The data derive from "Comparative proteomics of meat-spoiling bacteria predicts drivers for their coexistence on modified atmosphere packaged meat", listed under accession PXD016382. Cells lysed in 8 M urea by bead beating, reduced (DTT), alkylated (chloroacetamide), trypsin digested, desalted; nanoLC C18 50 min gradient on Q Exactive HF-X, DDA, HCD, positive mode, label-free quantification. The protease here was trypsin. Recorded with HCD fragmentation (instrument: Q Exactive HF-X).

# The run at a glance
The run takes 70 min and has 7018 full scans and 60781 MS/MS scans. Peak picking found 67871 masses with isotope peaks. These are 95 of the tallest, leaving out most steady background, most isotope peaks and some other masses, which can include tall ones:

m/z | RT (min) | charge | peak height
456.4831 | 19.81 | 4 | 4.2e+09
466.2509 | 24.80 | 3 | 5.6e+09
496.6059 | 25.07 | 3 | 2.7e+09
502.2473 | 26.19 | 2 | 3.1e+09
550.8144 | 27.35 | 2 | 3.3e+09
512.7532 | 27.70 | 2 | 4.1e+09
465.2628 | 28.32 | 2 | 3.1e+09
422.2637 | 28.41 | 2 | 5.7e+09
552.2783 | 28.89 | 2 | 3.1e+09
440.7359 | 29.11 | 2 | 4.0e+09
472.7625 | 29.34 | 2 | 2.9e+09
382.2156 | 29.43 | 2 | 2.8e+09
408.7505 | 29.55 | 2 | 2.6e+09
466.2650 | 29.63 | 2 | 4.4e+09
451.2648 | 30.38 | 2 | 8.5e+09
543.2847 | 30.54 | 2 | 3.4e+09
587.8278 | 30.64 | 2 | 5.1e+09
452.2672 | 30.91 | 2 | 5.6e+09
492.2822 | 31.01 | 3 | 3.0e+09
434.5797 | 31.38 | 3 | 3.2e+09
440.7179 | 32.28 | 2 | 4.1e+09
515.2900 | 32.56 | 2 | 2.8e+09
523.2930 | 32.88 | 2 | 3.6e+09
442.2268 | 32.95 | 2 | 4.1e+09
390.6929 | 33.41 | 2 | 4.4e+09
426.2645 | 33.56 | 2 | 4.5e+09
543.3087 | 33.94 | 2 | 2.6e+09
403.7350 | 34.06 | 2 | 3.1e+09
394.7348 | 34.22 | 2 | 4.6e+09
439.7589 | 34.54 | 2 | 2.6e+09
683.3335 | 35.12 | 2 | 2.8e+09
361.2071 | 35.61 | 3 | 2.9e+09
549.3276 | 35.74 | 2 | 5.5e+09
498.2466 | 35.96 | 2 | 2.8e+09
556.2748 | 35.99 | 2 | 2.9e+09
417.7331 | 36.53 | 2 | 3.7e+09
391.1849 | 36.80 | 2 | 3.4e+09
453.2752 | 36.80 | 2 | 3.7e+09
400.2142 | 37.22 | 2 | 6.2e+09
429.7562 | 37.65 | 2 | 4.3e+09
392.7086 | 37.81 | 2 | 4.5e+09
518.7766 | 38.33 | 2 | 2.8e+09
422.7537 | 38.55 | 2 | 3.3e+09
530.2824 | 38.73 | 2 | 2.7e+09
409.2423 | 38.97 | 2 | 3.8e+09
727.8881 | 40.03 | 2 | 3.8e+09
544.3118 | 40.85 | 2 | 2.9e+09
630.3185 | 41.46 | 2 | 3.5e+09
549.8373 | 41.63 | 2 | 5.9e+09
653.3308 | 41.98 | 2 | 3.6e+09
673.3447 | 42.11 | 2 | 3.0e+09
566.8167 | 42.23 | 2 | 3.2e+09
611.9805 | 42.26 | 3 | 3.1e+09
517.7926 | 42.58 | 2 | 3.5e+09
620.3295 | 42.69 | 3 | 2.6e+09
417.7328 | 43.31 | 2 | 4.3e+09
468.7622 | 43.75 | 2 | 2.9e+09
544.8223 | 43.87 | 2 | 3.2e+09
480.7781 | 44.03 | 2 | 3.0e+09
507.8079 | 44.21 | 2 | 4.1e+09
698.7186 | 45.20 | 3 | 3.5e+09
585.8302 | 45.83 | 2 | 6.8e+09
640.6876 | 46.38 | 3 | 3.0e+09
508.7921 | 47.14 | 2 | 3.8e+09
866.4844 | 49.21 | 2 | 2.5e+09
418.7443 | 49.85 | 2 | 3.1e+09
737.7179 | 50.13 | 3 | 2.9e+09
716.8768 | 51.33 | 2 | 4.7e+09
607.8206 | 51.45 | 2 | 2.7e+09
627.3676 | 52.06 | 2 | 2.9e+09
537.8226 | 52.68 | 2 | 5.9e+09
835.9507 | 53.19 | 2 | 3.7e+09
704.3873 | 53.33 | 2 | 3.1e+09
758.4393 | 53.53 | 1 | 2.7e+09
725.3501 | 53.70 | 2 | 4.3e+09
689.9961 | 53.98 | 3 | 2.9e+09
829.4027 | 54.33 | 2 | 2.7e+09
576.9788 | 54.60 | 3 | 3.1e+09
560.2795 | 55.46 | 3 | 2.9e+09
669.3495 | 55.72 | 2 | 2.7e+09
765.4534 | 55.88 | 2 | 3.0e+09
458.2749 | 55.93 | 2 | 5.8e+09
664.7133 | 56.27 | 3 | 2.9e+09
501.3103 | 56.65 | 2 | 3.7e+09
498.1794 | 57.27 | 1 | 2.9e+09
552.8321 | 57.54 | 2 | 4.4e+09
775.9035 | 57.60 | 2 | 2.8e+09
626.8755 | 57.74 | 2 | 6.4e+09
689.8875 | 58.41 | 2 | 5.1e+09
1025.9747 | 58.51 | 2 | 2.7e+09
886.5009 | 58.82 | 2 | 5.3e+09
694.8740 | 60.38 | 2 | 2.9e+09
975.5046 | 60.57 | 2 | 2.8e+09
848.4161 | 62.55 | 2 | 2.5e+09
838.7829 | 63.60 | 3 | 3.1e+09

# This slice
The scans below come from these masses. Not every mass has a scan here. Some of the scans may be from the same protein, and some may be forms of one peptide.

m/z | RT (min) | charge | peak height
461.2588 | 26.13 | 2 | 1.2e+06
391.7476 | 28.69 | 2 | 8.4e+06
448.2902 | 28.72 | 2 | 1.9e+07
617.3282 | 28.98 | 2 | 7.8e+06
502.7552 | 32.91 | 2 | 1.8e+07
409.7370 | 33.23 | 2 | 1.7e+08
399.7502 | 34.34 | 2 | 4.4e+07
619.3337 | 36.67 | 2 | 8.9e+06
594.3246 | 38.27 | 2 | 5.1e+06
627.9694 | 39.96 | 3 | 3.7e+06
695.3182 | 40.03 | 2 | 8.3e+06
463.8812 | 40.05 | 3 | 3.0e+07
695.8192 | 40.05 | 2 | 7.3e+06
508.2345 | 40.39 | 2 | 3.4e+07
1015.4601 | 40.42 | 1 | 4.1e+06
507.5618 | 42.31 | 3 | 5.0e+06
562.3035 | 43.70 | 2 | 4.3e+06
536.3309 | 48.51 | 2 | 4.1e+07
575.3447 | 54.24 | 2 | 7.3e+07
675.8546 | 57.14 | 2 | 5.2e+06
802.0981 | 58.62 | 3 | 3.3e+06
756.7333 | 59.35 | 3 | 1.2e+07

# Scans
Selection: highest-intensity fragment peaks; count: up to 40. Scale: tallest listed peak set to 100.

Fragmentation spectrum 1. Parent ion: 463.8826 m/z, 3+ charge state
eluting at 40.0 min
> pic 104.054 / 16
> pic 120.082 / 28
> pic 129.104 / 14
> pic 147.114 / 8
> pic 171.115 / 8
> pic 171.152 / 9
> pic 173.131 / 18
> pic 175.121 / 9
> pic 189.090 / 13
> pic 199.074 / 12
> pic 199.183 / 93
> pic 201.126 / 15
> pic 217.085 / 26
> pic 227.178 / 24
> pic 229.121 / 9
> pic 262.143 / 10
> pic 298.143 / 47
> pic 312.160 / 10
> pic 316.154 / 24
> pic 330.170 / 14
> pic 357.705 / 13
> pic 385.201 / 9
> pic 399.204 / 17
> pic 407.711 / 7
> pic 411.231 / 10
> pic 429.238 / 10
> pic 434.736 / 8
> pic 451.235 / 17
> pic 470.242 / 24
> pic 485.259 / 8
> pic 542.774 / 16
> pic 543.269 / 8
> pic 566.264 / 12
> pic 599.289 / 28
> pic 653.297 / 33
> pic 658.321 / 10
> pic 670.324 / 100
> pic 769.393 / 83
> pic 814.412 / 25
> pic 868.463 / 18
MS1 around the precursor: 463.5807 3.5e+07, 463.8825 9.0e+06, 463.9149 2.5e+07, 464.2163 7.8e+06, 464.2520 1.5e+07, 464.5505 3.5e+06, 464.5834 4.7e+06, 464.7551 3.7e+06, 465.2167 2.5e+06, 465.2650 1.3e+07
Ion assignments:
y1 +R 175.121
y3 +FE 451.235
y4 +D 566.264
y5 +S 653.297
imm. M 104.054
imm. F 120.082
Top hit: MDKNTFSDFER (confidence 0.90)
Source protein: YdhG-like domain-containing protein (KIJ07_01085, A0ABS7V0X7)

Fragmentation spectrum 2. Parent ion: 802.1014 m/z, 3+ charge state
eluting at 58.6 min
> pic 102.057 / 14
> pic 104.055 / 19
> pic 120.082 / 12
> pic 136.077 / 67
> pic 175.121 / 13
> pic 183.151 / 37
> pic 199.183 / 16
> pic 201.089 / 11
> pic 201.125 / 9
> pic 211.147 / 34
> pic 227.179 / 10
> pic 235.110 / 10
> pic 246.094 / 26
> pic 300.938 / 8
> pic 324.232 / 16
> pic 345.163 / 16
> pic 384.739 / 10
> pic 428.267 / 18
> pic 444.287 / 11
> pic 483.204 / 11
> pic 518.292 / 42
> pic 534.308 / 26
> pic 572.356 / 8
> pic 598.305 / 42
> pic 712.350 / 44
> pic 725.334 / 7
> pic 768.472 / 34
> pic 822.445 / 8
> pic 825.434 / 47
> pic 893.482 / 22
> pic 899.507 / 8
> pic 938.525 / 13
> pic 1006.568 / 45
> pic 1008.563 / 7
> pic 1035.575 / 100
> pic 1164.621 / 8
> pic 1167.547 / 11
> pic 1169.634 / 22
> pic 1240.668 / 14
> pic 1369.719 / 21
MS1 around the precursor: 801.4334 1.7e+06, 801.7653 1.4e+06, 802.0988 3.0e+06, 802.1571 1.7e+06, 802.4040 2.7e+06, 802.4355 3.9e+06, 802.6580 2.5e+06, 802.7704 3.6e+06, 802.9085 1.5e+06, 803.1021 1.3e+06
Ion assignments:
y1 +R 175.121
y4 +PYY 598.305
y5 +N 712.350
y6 +L 825.434
y7 +I 938.525
y8 +P 1035.575
y8(2+) 518.292
y9 +E 1164.621
b2 +IL 227.179
b7 822.445
b8 +A 893.482
b9 +L 1006.568
b10 +Y 1169.634
b11 +A 1240.668
b12 +E 1369.719
a2 199.183
internal PI-CO 183.151
internal AE 201.089
internal PI 211.147
internal YA 235.110
internal PIL 324.232
imm. E 102.057
imm. Y 136.077
Top hit: ILTELHDALYAEPILNPYYR (confidence 0.99)
Source protein: 2'-5' RNA ligase family protein (KIJ07_01225, A0ABS7V1M0)

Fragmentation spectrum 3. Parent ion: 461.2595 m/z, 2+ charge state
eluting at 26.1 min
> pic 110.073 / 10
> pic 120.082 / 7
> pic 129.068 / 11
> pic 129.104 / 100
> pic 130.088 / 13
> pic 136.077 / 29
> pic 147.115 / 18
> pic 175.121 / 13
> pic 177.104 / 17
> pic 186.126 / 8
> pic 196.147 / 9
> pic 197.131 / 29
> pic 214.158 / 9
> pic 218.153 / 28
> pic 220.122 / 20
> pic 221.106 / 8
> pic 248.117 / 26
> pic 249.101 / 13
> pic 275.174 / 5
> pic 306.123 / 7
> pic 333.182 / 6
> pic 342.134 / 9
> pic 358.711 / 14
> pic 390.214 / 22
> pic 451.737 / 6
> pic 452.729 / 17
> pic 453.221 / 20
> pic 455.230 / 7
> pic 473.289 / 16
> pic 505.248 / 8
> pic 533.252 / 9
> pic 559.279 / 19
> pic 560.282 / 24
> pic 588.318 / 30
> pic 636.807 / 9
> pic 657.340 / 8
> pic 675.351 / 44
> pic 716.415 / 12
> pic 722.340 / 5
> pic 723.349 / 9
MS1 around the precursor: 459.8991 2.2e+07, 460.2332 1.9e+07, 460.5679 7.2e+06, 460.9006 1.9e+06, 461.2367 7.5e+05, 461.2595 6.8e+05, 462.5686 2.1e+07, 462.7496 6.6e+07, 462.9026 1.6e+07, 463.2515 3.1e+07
Ion assignments:
y1 +R 175.121
y4 +AVQ 473.289
y5 +D 588.318
y6 +K 716.415
y6(2+) 358.711
a2 177.104
imm. F 120.082
Top hit: GFKDAVQR via the M+1 peak (confidence 0.99)
Source protein: Energy-coupling factor transporter transmembrane protein EcfT (ecfT, A0AB35FZS6)

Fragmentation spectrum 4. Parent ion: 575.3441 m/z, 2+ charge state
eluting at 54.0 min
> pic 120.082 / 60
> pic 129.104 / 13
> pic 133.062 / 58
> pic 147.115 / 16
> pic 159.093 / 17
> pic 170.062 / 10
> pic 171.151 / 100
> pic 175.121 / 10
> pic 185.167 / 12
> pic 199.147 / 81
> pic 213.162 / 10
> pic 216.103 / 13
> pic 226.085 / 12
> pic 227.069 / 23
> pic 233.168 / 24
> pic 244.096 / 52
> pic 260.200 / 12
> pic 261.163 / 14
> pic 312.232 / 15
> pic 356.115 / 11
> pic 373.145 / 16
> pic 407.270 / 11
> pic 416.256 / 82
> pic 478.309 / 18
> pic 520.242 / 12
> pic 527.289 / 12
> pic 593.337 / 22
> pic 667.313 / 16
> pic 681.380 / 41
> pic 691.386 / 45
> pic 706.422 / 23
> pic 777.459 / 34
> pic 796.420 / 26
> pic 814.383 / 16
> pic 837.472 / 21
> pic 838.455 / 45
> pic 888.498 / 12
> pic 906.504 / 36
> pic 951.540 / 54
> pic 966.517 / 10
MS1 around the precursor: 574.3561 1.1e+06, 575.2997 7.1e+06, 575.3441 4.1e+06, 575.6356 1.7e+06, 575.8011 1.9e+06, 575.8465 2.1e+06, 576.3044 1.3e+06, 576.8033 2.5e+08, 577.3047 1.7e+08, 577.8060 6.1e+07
Ion assignments:
y1 +K 147.115
y4 +PAT 416.256
y6 +FQ 691.386
y7 +F 838.455
y8 +L 951.540
b2 +VV 199.147
b3 +L 312.232
y1-H2O 129.104
y5-NH3 527.289
a2 171.151
internal VL-CO 185.167
internal VL 213.162
internal LF-CO 233.168
internal LF 261.163
imm. F 120.082
Top hit: VVLFFQPATK (confidence 0.99)
Source protein: YdhG-like domain-containing protein (KIJ07_01085, A0ABS7V0X7)

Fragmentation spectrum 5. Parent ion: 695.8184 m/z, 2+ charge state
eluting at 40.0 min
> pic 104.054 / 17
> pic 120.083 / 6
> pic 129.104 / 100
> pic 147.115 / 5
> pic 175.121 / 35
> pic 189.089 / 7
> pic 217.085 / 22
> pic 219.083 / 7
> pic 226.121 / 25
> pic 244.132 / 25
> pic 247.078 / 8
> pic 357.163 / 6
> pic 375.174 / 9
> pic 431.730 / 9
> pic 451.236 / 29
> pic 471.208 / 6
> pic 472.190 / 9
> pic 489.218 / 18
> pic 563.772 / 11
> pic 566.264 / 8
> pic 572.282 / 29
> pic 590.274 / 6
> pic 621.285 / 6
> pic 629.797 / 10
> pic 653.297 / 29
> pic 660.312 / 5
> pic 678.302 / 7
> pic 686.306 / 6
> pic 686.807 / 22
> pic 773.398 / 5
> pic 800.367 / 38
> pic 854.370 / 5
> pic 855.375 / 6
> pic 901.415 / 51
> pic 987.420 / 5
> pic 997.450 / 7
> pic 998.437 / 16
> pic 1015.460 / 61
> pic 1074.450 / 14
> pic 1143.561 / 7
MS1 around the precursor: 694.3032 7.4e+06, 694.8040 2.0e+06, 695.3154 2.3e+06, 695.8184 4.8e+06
Ion assignments:
y1 +R 175.121
y3 +FE 451.236
y4 +D 566.264
y5 +S 653.297
y6 +F 800.367
y7 +T 901.415
y8 +N 1015.460
y9 +K 1143.561
y9(2+) 572.282
y10(2+) +D 629.797
b2 +MD 247.078
b3 +K 375.174
b4 +N 489.218
b5 +T 590.274
y8-H2O 997.450
y8-NH3 998.437
y9-NH3(2+) 563.772
y10-NH3(2+) 621.285
b3-H2O 357.163
b4-H2O 471.208
b4-NH3 472.190
a2 219.083
p-H2O(2+) 686.306
p-NH3(2+) 686.807
internal DK 244.132
imm. M 104.054
imm. F 120.083
Top hit: MDKNTFSDFER via the M+1 peak (confidence 0.99)
Source protein: YdhG-like domain-containing protein (KIJ07_01085, A0ABS7V0X7)

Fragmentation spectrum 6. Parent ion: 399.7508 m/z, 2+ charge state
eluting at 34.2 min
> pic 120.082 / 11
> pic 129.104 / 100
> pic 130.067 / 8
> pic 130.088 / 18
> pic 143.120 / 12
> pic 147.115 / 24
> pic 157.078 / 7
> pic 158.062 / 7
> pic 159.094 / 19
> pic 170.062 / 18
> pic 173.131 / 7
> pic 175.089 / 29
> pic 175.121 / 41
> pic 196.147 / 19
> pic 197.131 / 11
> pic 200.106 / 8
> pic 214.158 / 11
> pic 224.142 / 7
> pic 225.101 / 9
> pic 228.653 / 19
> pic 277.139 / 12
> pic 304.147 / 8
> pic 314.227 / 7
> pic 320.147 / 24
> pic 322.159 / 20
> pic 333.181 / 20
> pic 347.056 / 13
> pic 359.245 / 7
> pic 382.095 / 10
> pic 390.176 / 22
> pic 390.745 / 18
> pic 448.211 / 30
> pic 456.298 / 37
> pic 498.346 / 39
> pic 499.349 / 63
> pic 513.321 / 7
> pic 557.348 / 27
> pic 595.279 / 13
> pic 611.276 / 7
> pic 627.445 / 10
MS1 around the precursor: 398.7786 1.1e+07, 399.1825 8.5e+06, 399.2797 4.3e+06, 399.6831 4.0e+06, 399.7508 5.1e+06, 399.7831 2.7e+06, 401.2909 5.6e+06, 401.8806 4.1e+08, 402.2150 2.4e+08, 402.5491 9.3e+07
Ion assignments:
y1 +R 175.121
y3 +AI 359.245
y4 +P 456.298
y4(2+) 228.653
y5 +T 557.348
b2-H2O 224.142
a2 214.158
p-H2O(2+) 390.745
Top hit: QITPAIR (confidence 0.98)
Source protein: YdhG-like domain-containing protein (KIJ07_01085, A0ABS7V0X7)

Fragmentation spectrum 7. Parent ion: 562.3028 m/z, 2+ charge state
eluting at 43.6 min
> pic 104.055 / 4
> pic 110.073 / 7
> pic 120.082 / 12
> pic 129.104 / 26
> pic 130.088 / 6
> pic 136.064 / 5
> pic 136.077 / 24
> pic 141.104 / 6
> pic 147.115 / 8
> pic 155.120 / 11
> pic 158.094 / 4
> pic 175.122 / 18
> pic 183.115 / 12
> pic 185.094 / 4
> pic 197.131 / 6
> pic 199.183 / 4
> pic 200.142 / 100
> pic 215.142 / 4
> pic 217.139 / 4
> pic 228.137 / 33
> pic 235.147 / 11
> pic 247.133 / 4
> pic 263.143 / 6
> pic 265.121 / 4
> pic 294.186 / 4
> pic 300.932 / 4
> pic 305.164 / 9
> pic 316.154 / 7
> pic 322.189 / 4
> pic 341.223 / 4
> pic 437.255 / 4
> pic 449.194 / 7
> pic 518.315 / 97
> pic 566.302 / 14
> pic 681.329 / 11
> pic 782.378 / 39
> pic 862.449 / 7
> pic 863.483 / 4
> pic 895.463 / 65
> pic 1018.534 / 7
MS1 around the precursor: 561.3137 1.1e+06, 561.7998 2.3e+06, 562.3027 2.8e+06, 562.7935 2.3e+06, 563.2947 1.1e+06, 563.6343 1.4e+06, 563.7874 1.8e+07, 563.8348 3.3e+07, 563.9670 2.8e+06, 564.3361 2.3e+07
Ion assignments:
y1 +R 175.122
y3 +YV 437.255
y4 +E 566.302
y5 +D 681.329
y6 +T 782.378
y7 +I 895.463
b2 +NI 228.137
b3 +I 341.223
y1-NH3 158.094
a2 200.142
internal IT-H2O 197.131
internal IT 215.142
internal YV-CO 235.147
internal YV 263.143
imm. Y 136.077
Top hit: NIITDEYVR via the M+1 peak (confidence 0.99)
Source protein: Ascorbate-specific PTS system EIIA component (KII88_00420, A0AB35FW54)

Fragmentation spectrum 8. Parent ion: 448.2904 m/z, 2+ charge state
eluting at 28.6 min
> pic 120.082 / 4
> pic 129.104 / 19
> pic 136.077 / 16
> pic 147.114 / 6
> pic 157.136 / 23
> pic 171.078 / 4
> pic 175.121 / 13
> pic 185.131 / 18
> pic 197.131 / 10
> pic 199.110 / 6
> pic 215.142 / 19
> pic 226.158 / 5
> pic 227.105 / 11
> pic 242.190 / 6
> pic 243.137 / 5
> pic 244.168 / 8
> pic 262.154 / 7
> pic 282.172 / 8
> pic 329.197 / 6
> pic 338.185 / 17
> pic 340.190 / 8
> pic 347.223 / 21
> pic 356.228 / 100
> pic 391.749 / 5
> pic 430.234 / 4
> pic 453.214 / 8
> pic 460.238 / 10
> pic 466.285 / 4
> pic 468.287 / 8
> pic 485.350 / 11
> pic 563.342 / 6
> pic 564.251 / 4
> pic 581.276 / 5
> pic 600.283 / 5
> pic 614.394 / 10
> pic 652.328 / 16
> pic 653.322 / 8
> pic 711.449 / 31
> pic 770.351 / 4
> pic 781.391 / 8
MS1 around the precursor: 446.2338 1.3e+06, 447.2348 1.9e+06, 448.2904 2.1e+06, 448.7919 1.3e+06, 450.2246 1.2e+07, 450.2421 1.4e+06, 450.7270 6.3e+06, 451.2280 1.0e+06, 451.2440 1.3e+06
Ion assignments:
y1 +K 147.114
y2 +P 244.168
y4 +LK 485.350
y5 +E 614.394
y6 +P 711.449
y6(2+) 356.228
y7(2+) +A 391.749
b2 +IA 185.131
y1-H2O 129.104
y2-H2O 226.158
y6-H2O(2+) 347.223
a2 157.136
internal PE-CO 199.110
internal EL-CO 215.142
internal PE 227.105
internal LK 242.190
internal EL 243.137
internal PEL 340.190
internal PELK 468.287
Top hit: IAPELKPK (confidence 0.99)
Source protein: YdhG-like domain-containing protein (KIJ07_01085, A0ABS7V0X7)

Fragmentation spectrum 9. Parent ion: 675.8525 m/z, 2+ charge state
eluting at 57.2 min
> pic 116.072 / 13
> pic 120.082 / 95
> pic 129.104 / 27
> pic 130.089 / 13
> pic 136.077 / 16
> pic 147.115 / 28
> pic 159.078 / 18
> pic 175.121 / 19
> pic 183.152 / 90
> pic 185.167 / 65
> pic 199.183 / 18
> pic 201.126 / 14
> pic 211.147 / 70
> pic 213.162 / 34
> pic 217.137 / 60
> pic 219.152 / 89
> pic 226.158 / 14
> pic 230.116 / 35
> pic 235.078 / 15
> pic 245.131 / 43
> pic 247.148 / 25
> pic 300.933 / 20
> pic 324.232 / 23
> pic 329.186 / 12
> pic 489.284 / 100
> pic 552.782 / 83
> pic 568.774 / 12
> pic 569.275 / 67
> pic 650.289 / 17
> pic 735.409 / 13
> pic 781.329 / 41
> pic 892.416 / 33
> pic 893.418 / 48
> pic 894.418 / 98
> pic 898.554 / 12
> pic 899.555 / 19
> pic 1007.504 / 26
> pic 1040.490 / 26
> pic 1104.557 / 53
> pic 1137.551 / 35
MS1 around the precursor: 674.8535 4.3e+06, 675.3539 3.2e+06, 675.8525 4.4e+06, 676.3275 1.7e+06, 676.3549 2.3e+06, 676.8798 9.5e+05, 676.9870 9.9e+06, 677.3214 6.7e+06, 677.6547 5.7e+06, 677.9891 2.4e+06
Ion assignments:
y1 +K 147.115
y5 650.289
y6 +M 781.329
y7 +L 894.418
y8 +L 1007.504
y9 +P 1104.557
y9(2+) 552.782
b2 +FV 247.148
y1-H2O 129.104
y1-NH3 130.089
a2 219.152
internal PLL 324.232
imm. F 120.082
Top hit: FVPLLMDEMQK (confidence 0.99)
Source protein: Energy-coupling factor transporter transmembrane protein EcfT (ecfT, A0AB35FZS6)

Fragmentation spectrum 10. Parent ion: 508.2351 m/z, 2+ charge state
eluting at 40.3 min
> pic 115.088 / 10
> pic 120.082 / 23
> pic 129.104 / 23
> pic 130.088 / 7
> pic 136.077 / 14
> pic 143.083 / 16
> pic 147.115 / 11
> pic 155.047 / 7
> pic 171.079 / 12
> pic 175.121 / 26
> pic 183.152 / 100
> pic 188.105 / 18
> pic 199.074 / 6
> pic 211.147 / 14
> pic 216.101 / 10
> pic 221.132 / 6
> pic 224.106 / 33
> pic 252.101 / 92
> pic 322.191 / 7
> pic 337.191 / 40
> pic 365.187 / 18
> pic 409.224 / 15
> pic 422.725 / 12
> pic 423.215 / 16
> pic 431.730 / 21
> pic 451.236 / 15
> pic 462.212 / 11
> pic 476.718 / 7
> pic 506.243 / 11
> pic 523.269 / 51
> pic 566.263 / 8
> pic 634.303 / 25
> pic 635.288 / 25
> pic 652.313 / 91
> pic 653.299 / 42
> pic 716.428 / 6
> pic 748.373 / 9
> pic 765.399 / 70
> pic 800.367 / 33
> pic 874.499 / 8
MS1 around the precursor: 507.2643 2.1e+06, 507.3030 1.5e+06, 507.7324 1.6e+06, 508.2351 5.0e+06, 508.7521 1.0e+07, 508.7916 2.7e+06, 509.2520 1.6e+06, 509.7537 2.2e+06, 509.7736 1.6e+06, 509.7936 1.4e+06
Against scan 1, this peptide measures about 374.17 Da lighter. Recurring here: that scan's y1, y3, y4 and y5.
Ion assignments:
y1 +R 175.121
y3 +FE 451.236
y4 +D 566.263
y5 +S 653.299
y6 +F 800.367
b2 +NT 216.101
y5-H2O 635.288
b2-NH3 199.074
a2 188.105
imm. F 120.082
Top hit: NTFSDFER (confidence 0.99)
Source protein: YdhG-like domain-containing protein (KIJ07_01085, A0ABS7V0X7)

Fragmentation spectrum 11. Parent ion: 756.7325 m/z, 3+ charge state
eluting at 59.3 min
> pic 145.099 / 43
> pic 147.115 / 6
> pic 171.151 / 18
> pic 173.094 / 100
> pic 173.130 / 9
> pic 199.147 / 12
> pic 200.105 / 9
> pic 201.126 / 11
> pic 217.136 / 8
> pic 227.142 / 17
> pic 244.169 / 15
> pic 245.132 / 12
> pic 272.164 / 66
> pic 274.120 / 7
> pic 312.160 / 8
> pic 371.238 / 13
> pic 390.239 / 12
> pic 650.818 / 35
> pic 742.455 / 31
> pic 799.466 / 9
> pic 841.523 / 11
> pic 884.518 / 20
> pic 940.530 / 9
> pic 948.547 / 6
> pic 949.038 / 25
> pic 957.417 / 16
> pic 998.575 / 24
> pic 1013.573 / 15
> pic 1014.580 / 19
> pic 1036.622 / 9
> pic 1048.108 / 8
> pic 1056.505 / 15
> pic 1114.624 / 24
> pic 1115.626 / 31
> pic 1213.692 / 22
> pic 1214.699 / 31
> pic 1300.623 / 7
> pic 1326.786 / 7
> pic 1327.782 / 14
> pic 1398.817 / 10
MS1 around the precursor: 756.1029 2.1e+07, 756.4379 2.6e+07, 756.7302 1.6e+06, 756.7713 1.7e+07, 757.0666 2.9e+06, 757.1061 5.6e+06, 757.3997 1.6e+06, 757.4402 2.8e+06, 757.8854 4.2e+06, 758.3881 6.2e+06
Ion assignments:
y1 +K 147.115
y9 1036.622
b2 +IS 201.126
y8-NH3 948.547
b3-H2O 312.160
a2 173.130
Top hit: ISEMTDNEAQIAIEIHNLVK (confidence 0.60)
Source protein: YdhG-like domain-containing protein (KIJ07_01085, A0ABS7V0X7), if the peptide is right

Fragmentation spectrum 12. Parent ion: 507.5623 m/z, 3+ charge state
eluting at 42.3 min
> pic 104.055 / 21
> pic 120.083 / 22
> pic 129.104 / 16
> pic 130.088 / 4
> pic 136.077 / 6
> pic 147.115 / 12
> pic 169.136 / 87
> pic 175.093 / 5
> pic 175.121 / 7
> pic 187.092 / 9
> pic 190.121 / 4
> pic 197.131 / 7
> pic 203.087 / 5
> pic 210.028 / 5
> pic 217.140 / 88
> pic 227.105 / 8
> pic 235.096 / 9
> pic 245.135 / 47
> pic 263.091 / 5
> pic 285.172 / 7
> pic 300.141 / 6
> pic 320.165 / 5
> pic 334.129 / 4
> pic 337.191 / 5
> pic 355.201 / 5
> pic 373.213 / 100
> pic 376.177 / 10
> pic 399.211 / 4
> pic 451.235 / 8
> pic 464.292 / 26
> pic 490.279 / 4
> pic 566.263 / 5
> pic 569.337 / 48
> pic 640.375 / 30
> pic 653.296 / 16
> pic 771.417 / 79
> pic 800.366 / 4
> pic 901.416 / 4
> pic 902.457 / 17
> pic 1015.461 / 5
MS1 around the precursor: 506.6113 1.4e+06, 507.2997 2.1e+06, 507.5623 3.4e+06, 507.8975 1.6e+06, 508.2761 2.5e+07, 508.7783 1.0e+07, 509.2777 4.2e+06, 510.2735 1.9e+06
Relative to scan 1, the neutral mass is about 131.04 Da heavier. Recurring here: scan 1's y1, y3, y4 and y5.
Ion assignments:
y1 +R 175.121
y3 +FE 451.235
y4 +D 566.263
y5 +S 653.296
y6 +F 800.366
y7 +T 901.416
y8 +N 1015.461
b2 +MM 263.091
a2 235.096
imm. M 104.055
imm. F 120.083
Top hit: MMDKNTFSDFER (confidence 0.90)
Source protein: YdhG-like domain-containing protein (KIJ07_01085, A0ABS7V0X7)
Probably mixed in: LMMAPVPEK, charge 2, m/z 508.28; its peaks: y1 147.115, b2 245.135, y3 373.213, b3 376.177, y5 569.337, y6 640.375, y7 771.417, y8 902.457

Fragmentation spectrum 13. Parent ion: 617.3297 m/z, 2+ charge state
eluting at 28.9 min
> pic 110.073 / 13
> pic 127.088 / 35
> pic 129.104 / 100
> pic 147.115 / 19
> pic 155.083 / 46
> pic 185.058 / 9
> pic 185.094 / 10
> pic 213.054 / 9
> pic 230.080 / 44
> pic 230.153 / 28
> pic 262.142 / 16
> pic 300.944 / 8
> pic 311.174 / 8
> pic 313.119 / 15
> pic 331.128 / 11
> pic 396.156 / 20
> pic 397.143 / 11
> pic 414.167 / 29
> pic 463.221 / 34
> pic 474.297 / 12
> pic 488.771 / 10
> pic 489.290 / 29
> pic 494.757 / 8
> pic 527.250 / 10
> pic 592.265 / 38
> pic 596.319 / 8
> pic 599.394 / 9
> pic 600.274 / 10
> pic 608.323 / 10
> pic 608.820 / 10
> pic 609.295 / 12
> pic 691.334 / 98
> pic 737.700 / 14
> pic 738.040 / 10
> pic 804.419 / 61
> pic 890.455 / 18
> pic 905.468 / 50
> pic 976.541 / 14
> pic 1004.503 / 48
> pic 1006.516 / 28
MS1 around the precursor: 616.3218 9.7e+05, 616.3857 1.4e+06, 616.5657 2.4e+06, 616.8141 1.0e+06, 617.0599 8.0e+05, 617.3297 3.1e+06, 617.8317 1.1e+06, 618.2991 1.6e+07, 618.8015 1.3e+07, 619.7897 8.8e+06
Ion assignments:
y1 +K 147.115
y2 +D 262.142
y4 +VL 474.297
y8 890.455
y9 +N 1004.503
b2 +TK 230.153
y1-H2O 129.104
p-H2O(2+) 608.323
p-NH3(2+) 608.820
Top hit: TKNTEADVLDK (confidence 0.99)
Source protein: YdhG-like domain-containing protein (KIJ07_01085, A0ABS7V0X7)
Probably mixed in: DNTTIVEGSGDK, charge 2, m/z 618.30; its peaks: b2 230.080, b3 331.128, y5 463.221, y6 592.265, y7 691.334, y8 804.419, y9 905.468, y10 1006.516

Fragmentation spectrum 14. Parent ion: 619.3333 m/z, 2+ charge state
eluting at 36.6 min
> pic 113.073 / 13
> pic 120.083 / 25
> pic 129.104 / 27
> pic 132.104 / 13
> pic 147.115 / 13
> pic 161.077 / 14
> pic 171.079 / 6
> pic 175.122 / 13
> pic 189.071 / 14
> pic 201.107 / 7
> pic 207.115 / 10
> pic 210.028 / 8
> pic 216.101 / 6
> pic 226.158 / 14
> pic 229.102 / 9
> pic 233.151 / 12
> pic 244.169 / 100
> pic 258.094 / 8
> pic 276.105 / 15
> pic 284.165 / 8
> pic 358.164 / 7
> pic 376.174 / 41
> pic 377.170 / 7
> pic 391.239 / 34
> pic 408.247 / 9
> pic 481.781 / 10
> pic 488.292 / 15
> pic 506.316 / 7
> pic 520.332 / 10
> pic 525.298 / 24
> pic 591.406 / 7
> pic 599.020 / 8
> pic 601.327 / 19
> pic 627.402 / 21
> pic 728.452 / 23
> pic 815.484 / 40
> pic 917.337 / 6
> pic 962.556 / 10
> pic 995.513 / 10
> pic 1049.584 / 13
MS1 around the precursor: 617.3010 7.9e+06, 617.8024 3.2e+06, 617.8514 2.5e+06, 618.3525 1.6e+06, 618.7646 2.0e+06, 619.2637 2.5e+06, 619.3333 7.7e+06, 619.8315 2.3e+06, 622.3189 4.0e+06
Ion assignments:
y1 +R 175.122
y6 627.402
y7 +T 728.452
y8 +S 815.484
y8(2+) 408.247
y9 +F 962.556
y9(2+) 481.781
y10 +S 1049.584
y10(2+) 525.298
b2 +GM 189.071
b3 +S 276.105
b3-H2O 258.094
a2 161.077
internal TGG 216.101
imm. F 120.083
Top hit: GMSFSTGGPIKR (confidence 0.90)
Source protein: Energy-coupling factor transporter transmembrane protein EcfT (ecfT, A0AB35FZS6)

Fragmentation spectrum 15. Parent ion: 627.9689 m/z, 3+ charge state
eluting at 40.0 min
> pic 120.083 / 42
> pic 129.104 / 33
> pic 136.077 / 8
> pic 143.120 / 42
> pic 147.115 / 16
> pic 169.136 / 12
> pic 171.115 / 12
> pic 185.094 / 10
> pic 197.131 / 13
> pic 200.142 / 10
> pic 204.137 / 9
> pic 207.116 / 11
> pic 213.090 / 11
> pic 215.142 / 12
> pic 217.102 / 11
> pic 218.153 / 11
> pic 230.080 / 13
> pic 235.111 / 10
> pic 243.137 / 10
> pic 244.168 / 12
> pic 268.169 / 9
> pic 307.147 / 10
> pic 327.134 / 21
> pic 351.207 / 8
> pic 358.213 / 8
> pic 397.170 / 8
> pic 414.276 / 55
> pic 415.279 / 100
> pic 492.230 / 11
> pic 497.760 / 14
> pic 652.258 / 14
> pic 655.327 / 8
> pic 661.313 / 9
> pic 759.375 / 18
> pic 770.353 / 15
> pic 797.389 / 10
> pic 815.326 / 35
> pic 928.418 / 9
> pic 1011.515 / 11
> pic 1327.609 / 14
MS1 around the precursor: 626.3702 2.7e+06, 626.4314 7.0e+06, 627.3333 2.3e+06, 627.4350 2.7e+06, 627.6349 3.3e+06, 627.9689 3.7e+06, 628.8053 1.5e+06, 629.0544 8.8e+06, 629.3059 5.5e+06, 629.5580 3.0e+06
Ion assignments:
y1 +K 147.115
y2 +G 204.137
y12(2+) 661.313
y14(2+) +PV 759.375
b2 +FS 235.111
y1-H2O 129.104
b2-H2O 217.102
a2 207.116
imm. F 120.083
Top hit: FSEPVSFEDGNPDKQGK via the M+1 peak (confidence 0.90)
Source protein: Ascorbate-specific PTS system EIIA component (KII88_00420, A0AB35FW54)

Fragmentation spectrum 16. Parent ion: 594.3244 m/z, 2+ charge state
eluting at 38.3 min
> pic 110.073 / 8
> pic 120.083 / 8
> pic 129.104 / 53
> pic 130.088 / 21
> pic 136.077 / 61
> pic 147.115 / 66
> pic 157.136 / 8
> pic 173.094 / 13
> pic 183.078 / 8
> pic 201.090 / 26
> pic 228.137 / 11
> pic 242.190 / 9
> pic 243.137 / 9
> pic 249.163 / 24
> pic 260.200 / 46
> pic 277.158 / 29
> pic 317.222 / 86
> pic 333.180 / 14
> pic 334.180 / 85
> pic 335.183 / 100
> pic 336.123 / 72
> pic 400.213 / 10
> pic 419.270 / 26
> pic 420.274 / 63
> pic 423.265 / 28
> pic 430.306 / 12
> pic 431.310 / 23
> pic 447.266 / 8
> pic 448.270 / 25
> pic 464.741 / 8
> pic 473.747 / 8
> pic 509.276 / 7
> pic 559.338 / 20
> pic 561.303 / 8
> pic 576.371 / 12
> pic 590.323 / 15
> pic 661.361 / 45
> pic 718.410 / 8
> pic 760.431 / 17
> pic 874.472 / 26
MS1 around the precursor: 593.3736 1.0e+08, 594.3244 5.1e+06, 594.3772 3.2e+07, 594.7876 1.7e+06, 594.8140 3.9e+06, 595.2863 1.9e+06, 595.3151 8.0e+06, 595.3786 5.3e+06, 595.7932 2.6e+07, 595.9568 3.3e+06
Ion assignments:
y1 +K 147.115
y2 +L 260.200
y5 +SEN 590.323
y6 +A 661.361
y7 +V 760.431
y8 +N 874.472
b2 +EA 201.090
y1-H2O 129.104
y1-NH3 130.088
y2-H2O 242.190
b2-H2O 183.078
b5-H2O 509.276
a2 173.094
Top hit: EAINVASENLK (confidence 0.99)
Source protein: Ascorbate-specific PTS system EIIA component (KII88_00420, A0AB35FW54)

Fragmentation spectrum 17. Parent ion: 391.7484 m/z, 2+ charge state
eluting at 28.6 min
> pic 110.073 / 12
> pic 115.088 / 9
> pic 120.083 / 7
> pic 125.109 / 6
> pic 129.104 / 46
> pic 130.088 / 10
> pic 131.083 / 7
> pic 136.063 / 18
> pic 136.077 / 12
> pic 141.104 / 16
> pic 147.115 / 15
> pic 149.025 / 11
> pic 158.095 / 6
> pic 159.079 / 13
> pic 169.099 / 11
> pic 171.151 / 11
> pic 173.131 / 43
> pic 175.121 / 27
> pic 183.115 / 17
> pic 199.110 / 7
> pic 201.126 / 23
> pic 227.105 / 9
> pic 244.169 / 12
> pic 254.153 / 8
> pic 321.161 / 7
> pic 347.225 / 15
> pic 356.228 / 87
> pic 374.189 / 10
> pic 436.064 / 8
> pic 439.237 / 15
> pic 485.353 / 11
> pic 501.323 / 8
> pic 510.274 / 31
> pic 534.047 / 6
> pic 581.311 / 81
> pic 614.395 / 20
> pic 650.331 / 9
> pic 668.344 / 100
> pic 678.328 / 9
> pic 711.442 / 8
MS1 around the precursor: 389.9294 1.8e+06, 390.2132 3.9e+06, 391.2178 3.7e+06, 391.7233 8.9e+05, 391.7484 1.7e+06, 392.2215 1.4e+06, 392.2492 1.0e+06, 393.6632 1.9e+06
Compared with scan 8, this peptide measures about 113.08 Da lighter. The two peak together, so the shorter may have broken off the longer in the ion source. Shared peaks include scan 8's y1, y2, y4, y5, y6 and y6(2+).
Ion assignments:
y1 +K 147.115
y2 +P 244.169
y4 +LK 485.353
y5 +E 614.395
y6 +P 711.442
y6(2+) 356.228
b2 +AP 169.099
y1-H2O 129.104
y1-NH3 130.088
y6-H2O(2+) 347.225
a2 141.104
Top hit: APELKPK (confidence 0.98)
Source protein: YdhG-like domain-containing protein (KIJ07_01085, A0ABS7V0X7)

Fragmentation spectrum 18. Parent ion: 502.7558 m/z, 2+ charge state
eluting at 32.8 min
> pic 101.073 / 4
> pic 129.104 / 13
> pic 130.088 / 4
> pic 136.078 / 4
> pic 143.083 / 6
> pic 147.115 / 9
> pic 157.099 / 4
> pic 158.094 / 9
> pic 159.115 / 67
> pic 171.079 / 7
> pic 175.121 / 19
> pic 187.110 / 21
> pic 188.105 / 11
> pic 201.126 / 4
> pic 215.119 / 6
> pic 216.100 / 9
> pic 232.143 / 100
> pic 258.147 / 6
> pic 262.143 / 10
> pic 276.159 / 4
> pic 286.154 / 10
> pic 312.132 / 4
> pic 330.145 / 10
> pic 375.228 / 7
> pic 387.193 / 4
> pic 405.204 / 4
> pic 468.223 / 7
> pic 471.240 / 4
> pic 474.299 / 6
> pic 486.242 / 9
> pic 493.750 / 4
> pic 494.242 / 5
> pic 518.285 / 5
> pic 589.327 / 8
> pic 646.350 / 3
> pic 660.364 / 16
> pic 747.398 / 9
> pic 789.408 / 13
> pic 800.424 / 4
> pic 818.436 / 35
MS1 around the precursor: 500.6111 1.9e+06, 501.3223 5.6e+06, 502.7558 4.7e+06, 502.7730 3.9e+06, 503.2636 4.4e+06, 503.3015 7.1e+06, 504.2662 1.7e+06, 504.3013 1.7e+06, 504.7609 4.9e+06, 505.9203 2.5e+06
Relative to scan 13, the neutral mass is about 229.15 Da lighter. Recurring here: that scan's y1, y2 and y4.
Ion assignments:
y1 +K 147.115
y2 +D 262.143
y3 +L 375.228
y4 +V 474.299
y5 +D 589.327
y6 +A 660.364
y7 +E 789.408
b2 +NT 216.100
y1-H2O 129.104
y1-NH3 130.088
a2 188.105
p-H2O(2+) 493.750
p-NH3(2+) 494.242
Top hit: NTEADVLDK (confidence 0.99)
Source protein: YdhG-like domain-containing protein (KIJ07_01085, A0ABS7V0X7)

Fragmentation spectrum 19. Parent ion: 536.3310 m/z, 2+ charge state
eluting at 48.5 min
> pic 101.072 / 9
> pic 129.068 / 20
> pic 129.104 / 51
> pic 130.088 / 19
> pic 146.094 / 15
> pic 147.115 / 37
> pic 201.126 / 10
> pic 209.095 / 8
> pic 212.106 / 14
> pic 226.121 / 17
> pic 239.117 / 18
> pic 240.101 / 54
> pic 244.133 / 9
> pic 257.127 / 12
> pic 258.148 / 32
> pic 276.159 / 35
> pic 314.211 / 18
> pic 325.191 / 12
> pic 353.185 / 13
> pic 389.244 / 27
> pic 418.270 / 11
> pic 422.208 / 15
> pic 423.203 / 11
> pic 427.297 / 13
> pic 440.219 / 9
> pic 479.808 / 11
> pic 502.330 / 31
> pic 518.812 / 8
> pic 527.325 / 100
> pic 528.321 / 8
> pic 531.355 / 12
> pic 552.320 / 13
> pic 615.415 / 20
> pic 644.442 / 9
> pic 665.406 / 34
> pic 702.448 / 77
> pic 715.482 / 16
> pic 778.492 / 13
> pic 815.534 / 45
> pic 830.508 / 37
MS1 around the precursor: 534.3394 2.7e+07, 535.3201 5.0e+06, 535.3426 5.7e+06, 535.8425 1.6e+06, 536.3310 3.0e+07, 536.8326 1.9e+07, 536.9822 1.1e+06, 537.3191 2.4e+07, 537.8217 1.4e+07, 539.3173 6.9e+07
Ion assignments:
y1 +K 147.115
y2 +E 276.159
y3 +I 389.244
y4 +L 502.330
y5 +L 615.415
y6 +S 702.448
y7 +I 815.534
b2 +QQ 257.127
y1-H2O 129.104
y1-NH3 130.088
y2-H2O 258.148
b2-H2O 239.117
b2-NH3 240.101
b3-NH3 353.185
b4-NH3 440.219
b5-H2O 552.320
b6-H2O 665.406
b7-H2O 778.492
a1 101.072
p-H2O(2+) 527.325
internal IS 201.126
internal ISL 314.211
internal ISLL 427.297
Top hit: QQISLLIEK (confidence 0.99)
Source protein: YdhG-like domain-containing protein (KIJ07_01085, A0ABS7V0X7)

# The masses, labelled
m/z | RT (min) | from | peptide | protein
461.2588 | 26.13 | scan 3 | GFKDAVQR via the M+1 peak | ecfT
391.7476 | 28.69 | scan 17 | APELKPK | YdhG-like domain-containing protein (A0ABS7V0X7)
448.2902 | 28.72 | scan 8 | IAPELKPK | YdhG-like domain-containing protein (A0ABS7V0X7)
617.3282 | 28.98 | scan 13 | TKNTEADVLDK | YdhG-like domain-containing protein (A0ABS7V0X7)
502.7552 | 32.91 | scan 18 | NTEADVLDK | YdhG-like domain-containing protein (A0ABS7V0X7)
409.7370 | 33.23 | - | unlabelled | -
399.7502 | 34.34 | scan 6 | QITPAIR | YdhG-like domain-containing protein (A0ABS7V0X7)
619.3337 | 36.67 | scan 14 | GMSFSTGGPIKR | ecfT
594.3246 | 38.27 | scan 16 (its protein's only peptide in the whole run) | EAINVASENLK | Ascorbate-specific PTS system EIIA component (A0AB35FW54) (rests on one peptide)
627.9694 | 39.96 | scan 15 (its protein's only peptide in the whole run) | FSEPVSFEDGNPDKQGK via the M+1 peak | Ascorbate-specific PTS system EIIA component (A0AB35FW54) (rests on one peptide)
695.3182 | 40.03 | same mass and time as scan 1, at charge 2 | MDKNTFSDFER | YdhG-like domain-containing protein (A0ABS7V0X7)
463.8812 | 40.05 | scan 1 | MDKNTFSDFER | YdhG-like domain-containing protein (A0ABS7V0X7)
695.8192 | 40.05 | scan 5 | MDKNTFSDFER via the M+1 peak | YdhG-like domain-containing protein (A0ABS7V0X7)
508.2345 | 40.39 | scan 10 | NTFSDFER | YdhG-like domain-containing protein (A0ABS7V0X7)
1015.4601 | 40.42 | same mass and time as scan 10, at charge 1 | NTFSDFER | YdhG-like domain-containing protein (A0ABS7V0X7)
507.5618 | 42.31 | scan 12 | MMDKNTFSDFER | YdhG-like domain-containing protein (A0ABS7V0X7)
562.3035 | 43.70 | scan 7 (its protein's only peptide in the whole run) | NIITDEYVR via the M+1 peak | Ascorbate-specific PTS system EIIA component (A0AB35FW54) (rests on one peptide)
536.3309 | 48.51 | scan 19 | QQISLLIEK | YdhG-like domain-containing protein (A0ABS7V0X7)
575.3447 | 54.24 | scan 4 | VVLFFQPATK | YdhG-like domain-containing protein (A0ABS7V0X7)
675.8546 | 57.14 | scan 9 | FVPLLMDEMQK | ecfT
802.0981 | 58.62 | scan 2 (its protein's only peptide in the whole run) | ILTELHDALYAEPILNPYYR | 2'-5' RNA ligase family protein (A0ABS7V1M0) (rests on one peptide)
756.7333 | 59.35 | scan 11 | ISEMTDNEAQIAIEIHNLVK (uncertain) | YdhG-like domain-containing protein (A0ABS7V0X7), if the peptide is right

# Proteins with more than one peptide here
- Scans 1, 4, 5, 6, 8, 10, 12, 13, 17, 18 and 19: 10 peptides of YdhG-like domain-containing protein (KIJ07_01085, A0ABS7V0X7). These scans cover residues 1-12, 25-35, 57-64, 79-88 and 118-133 of its 137 residues. Scan 11 may belong here too.
- Scans 3, 9 and 14: 3 peptides of Energy-coupling factor transporter transmembrane protein EcfT (ecfT, A0AB35FZS6). These scans cover residues 166-176, 185-196 and 226-233 of its 268 residues.
- Scans 7, 15 and 16: 3 peptides of Ascorbate-specific PTS system EIIA component (KII88_00420, A0AB35FW54). These scans cover residues 25-35, 38-46 and 87-103 of its 165 residues.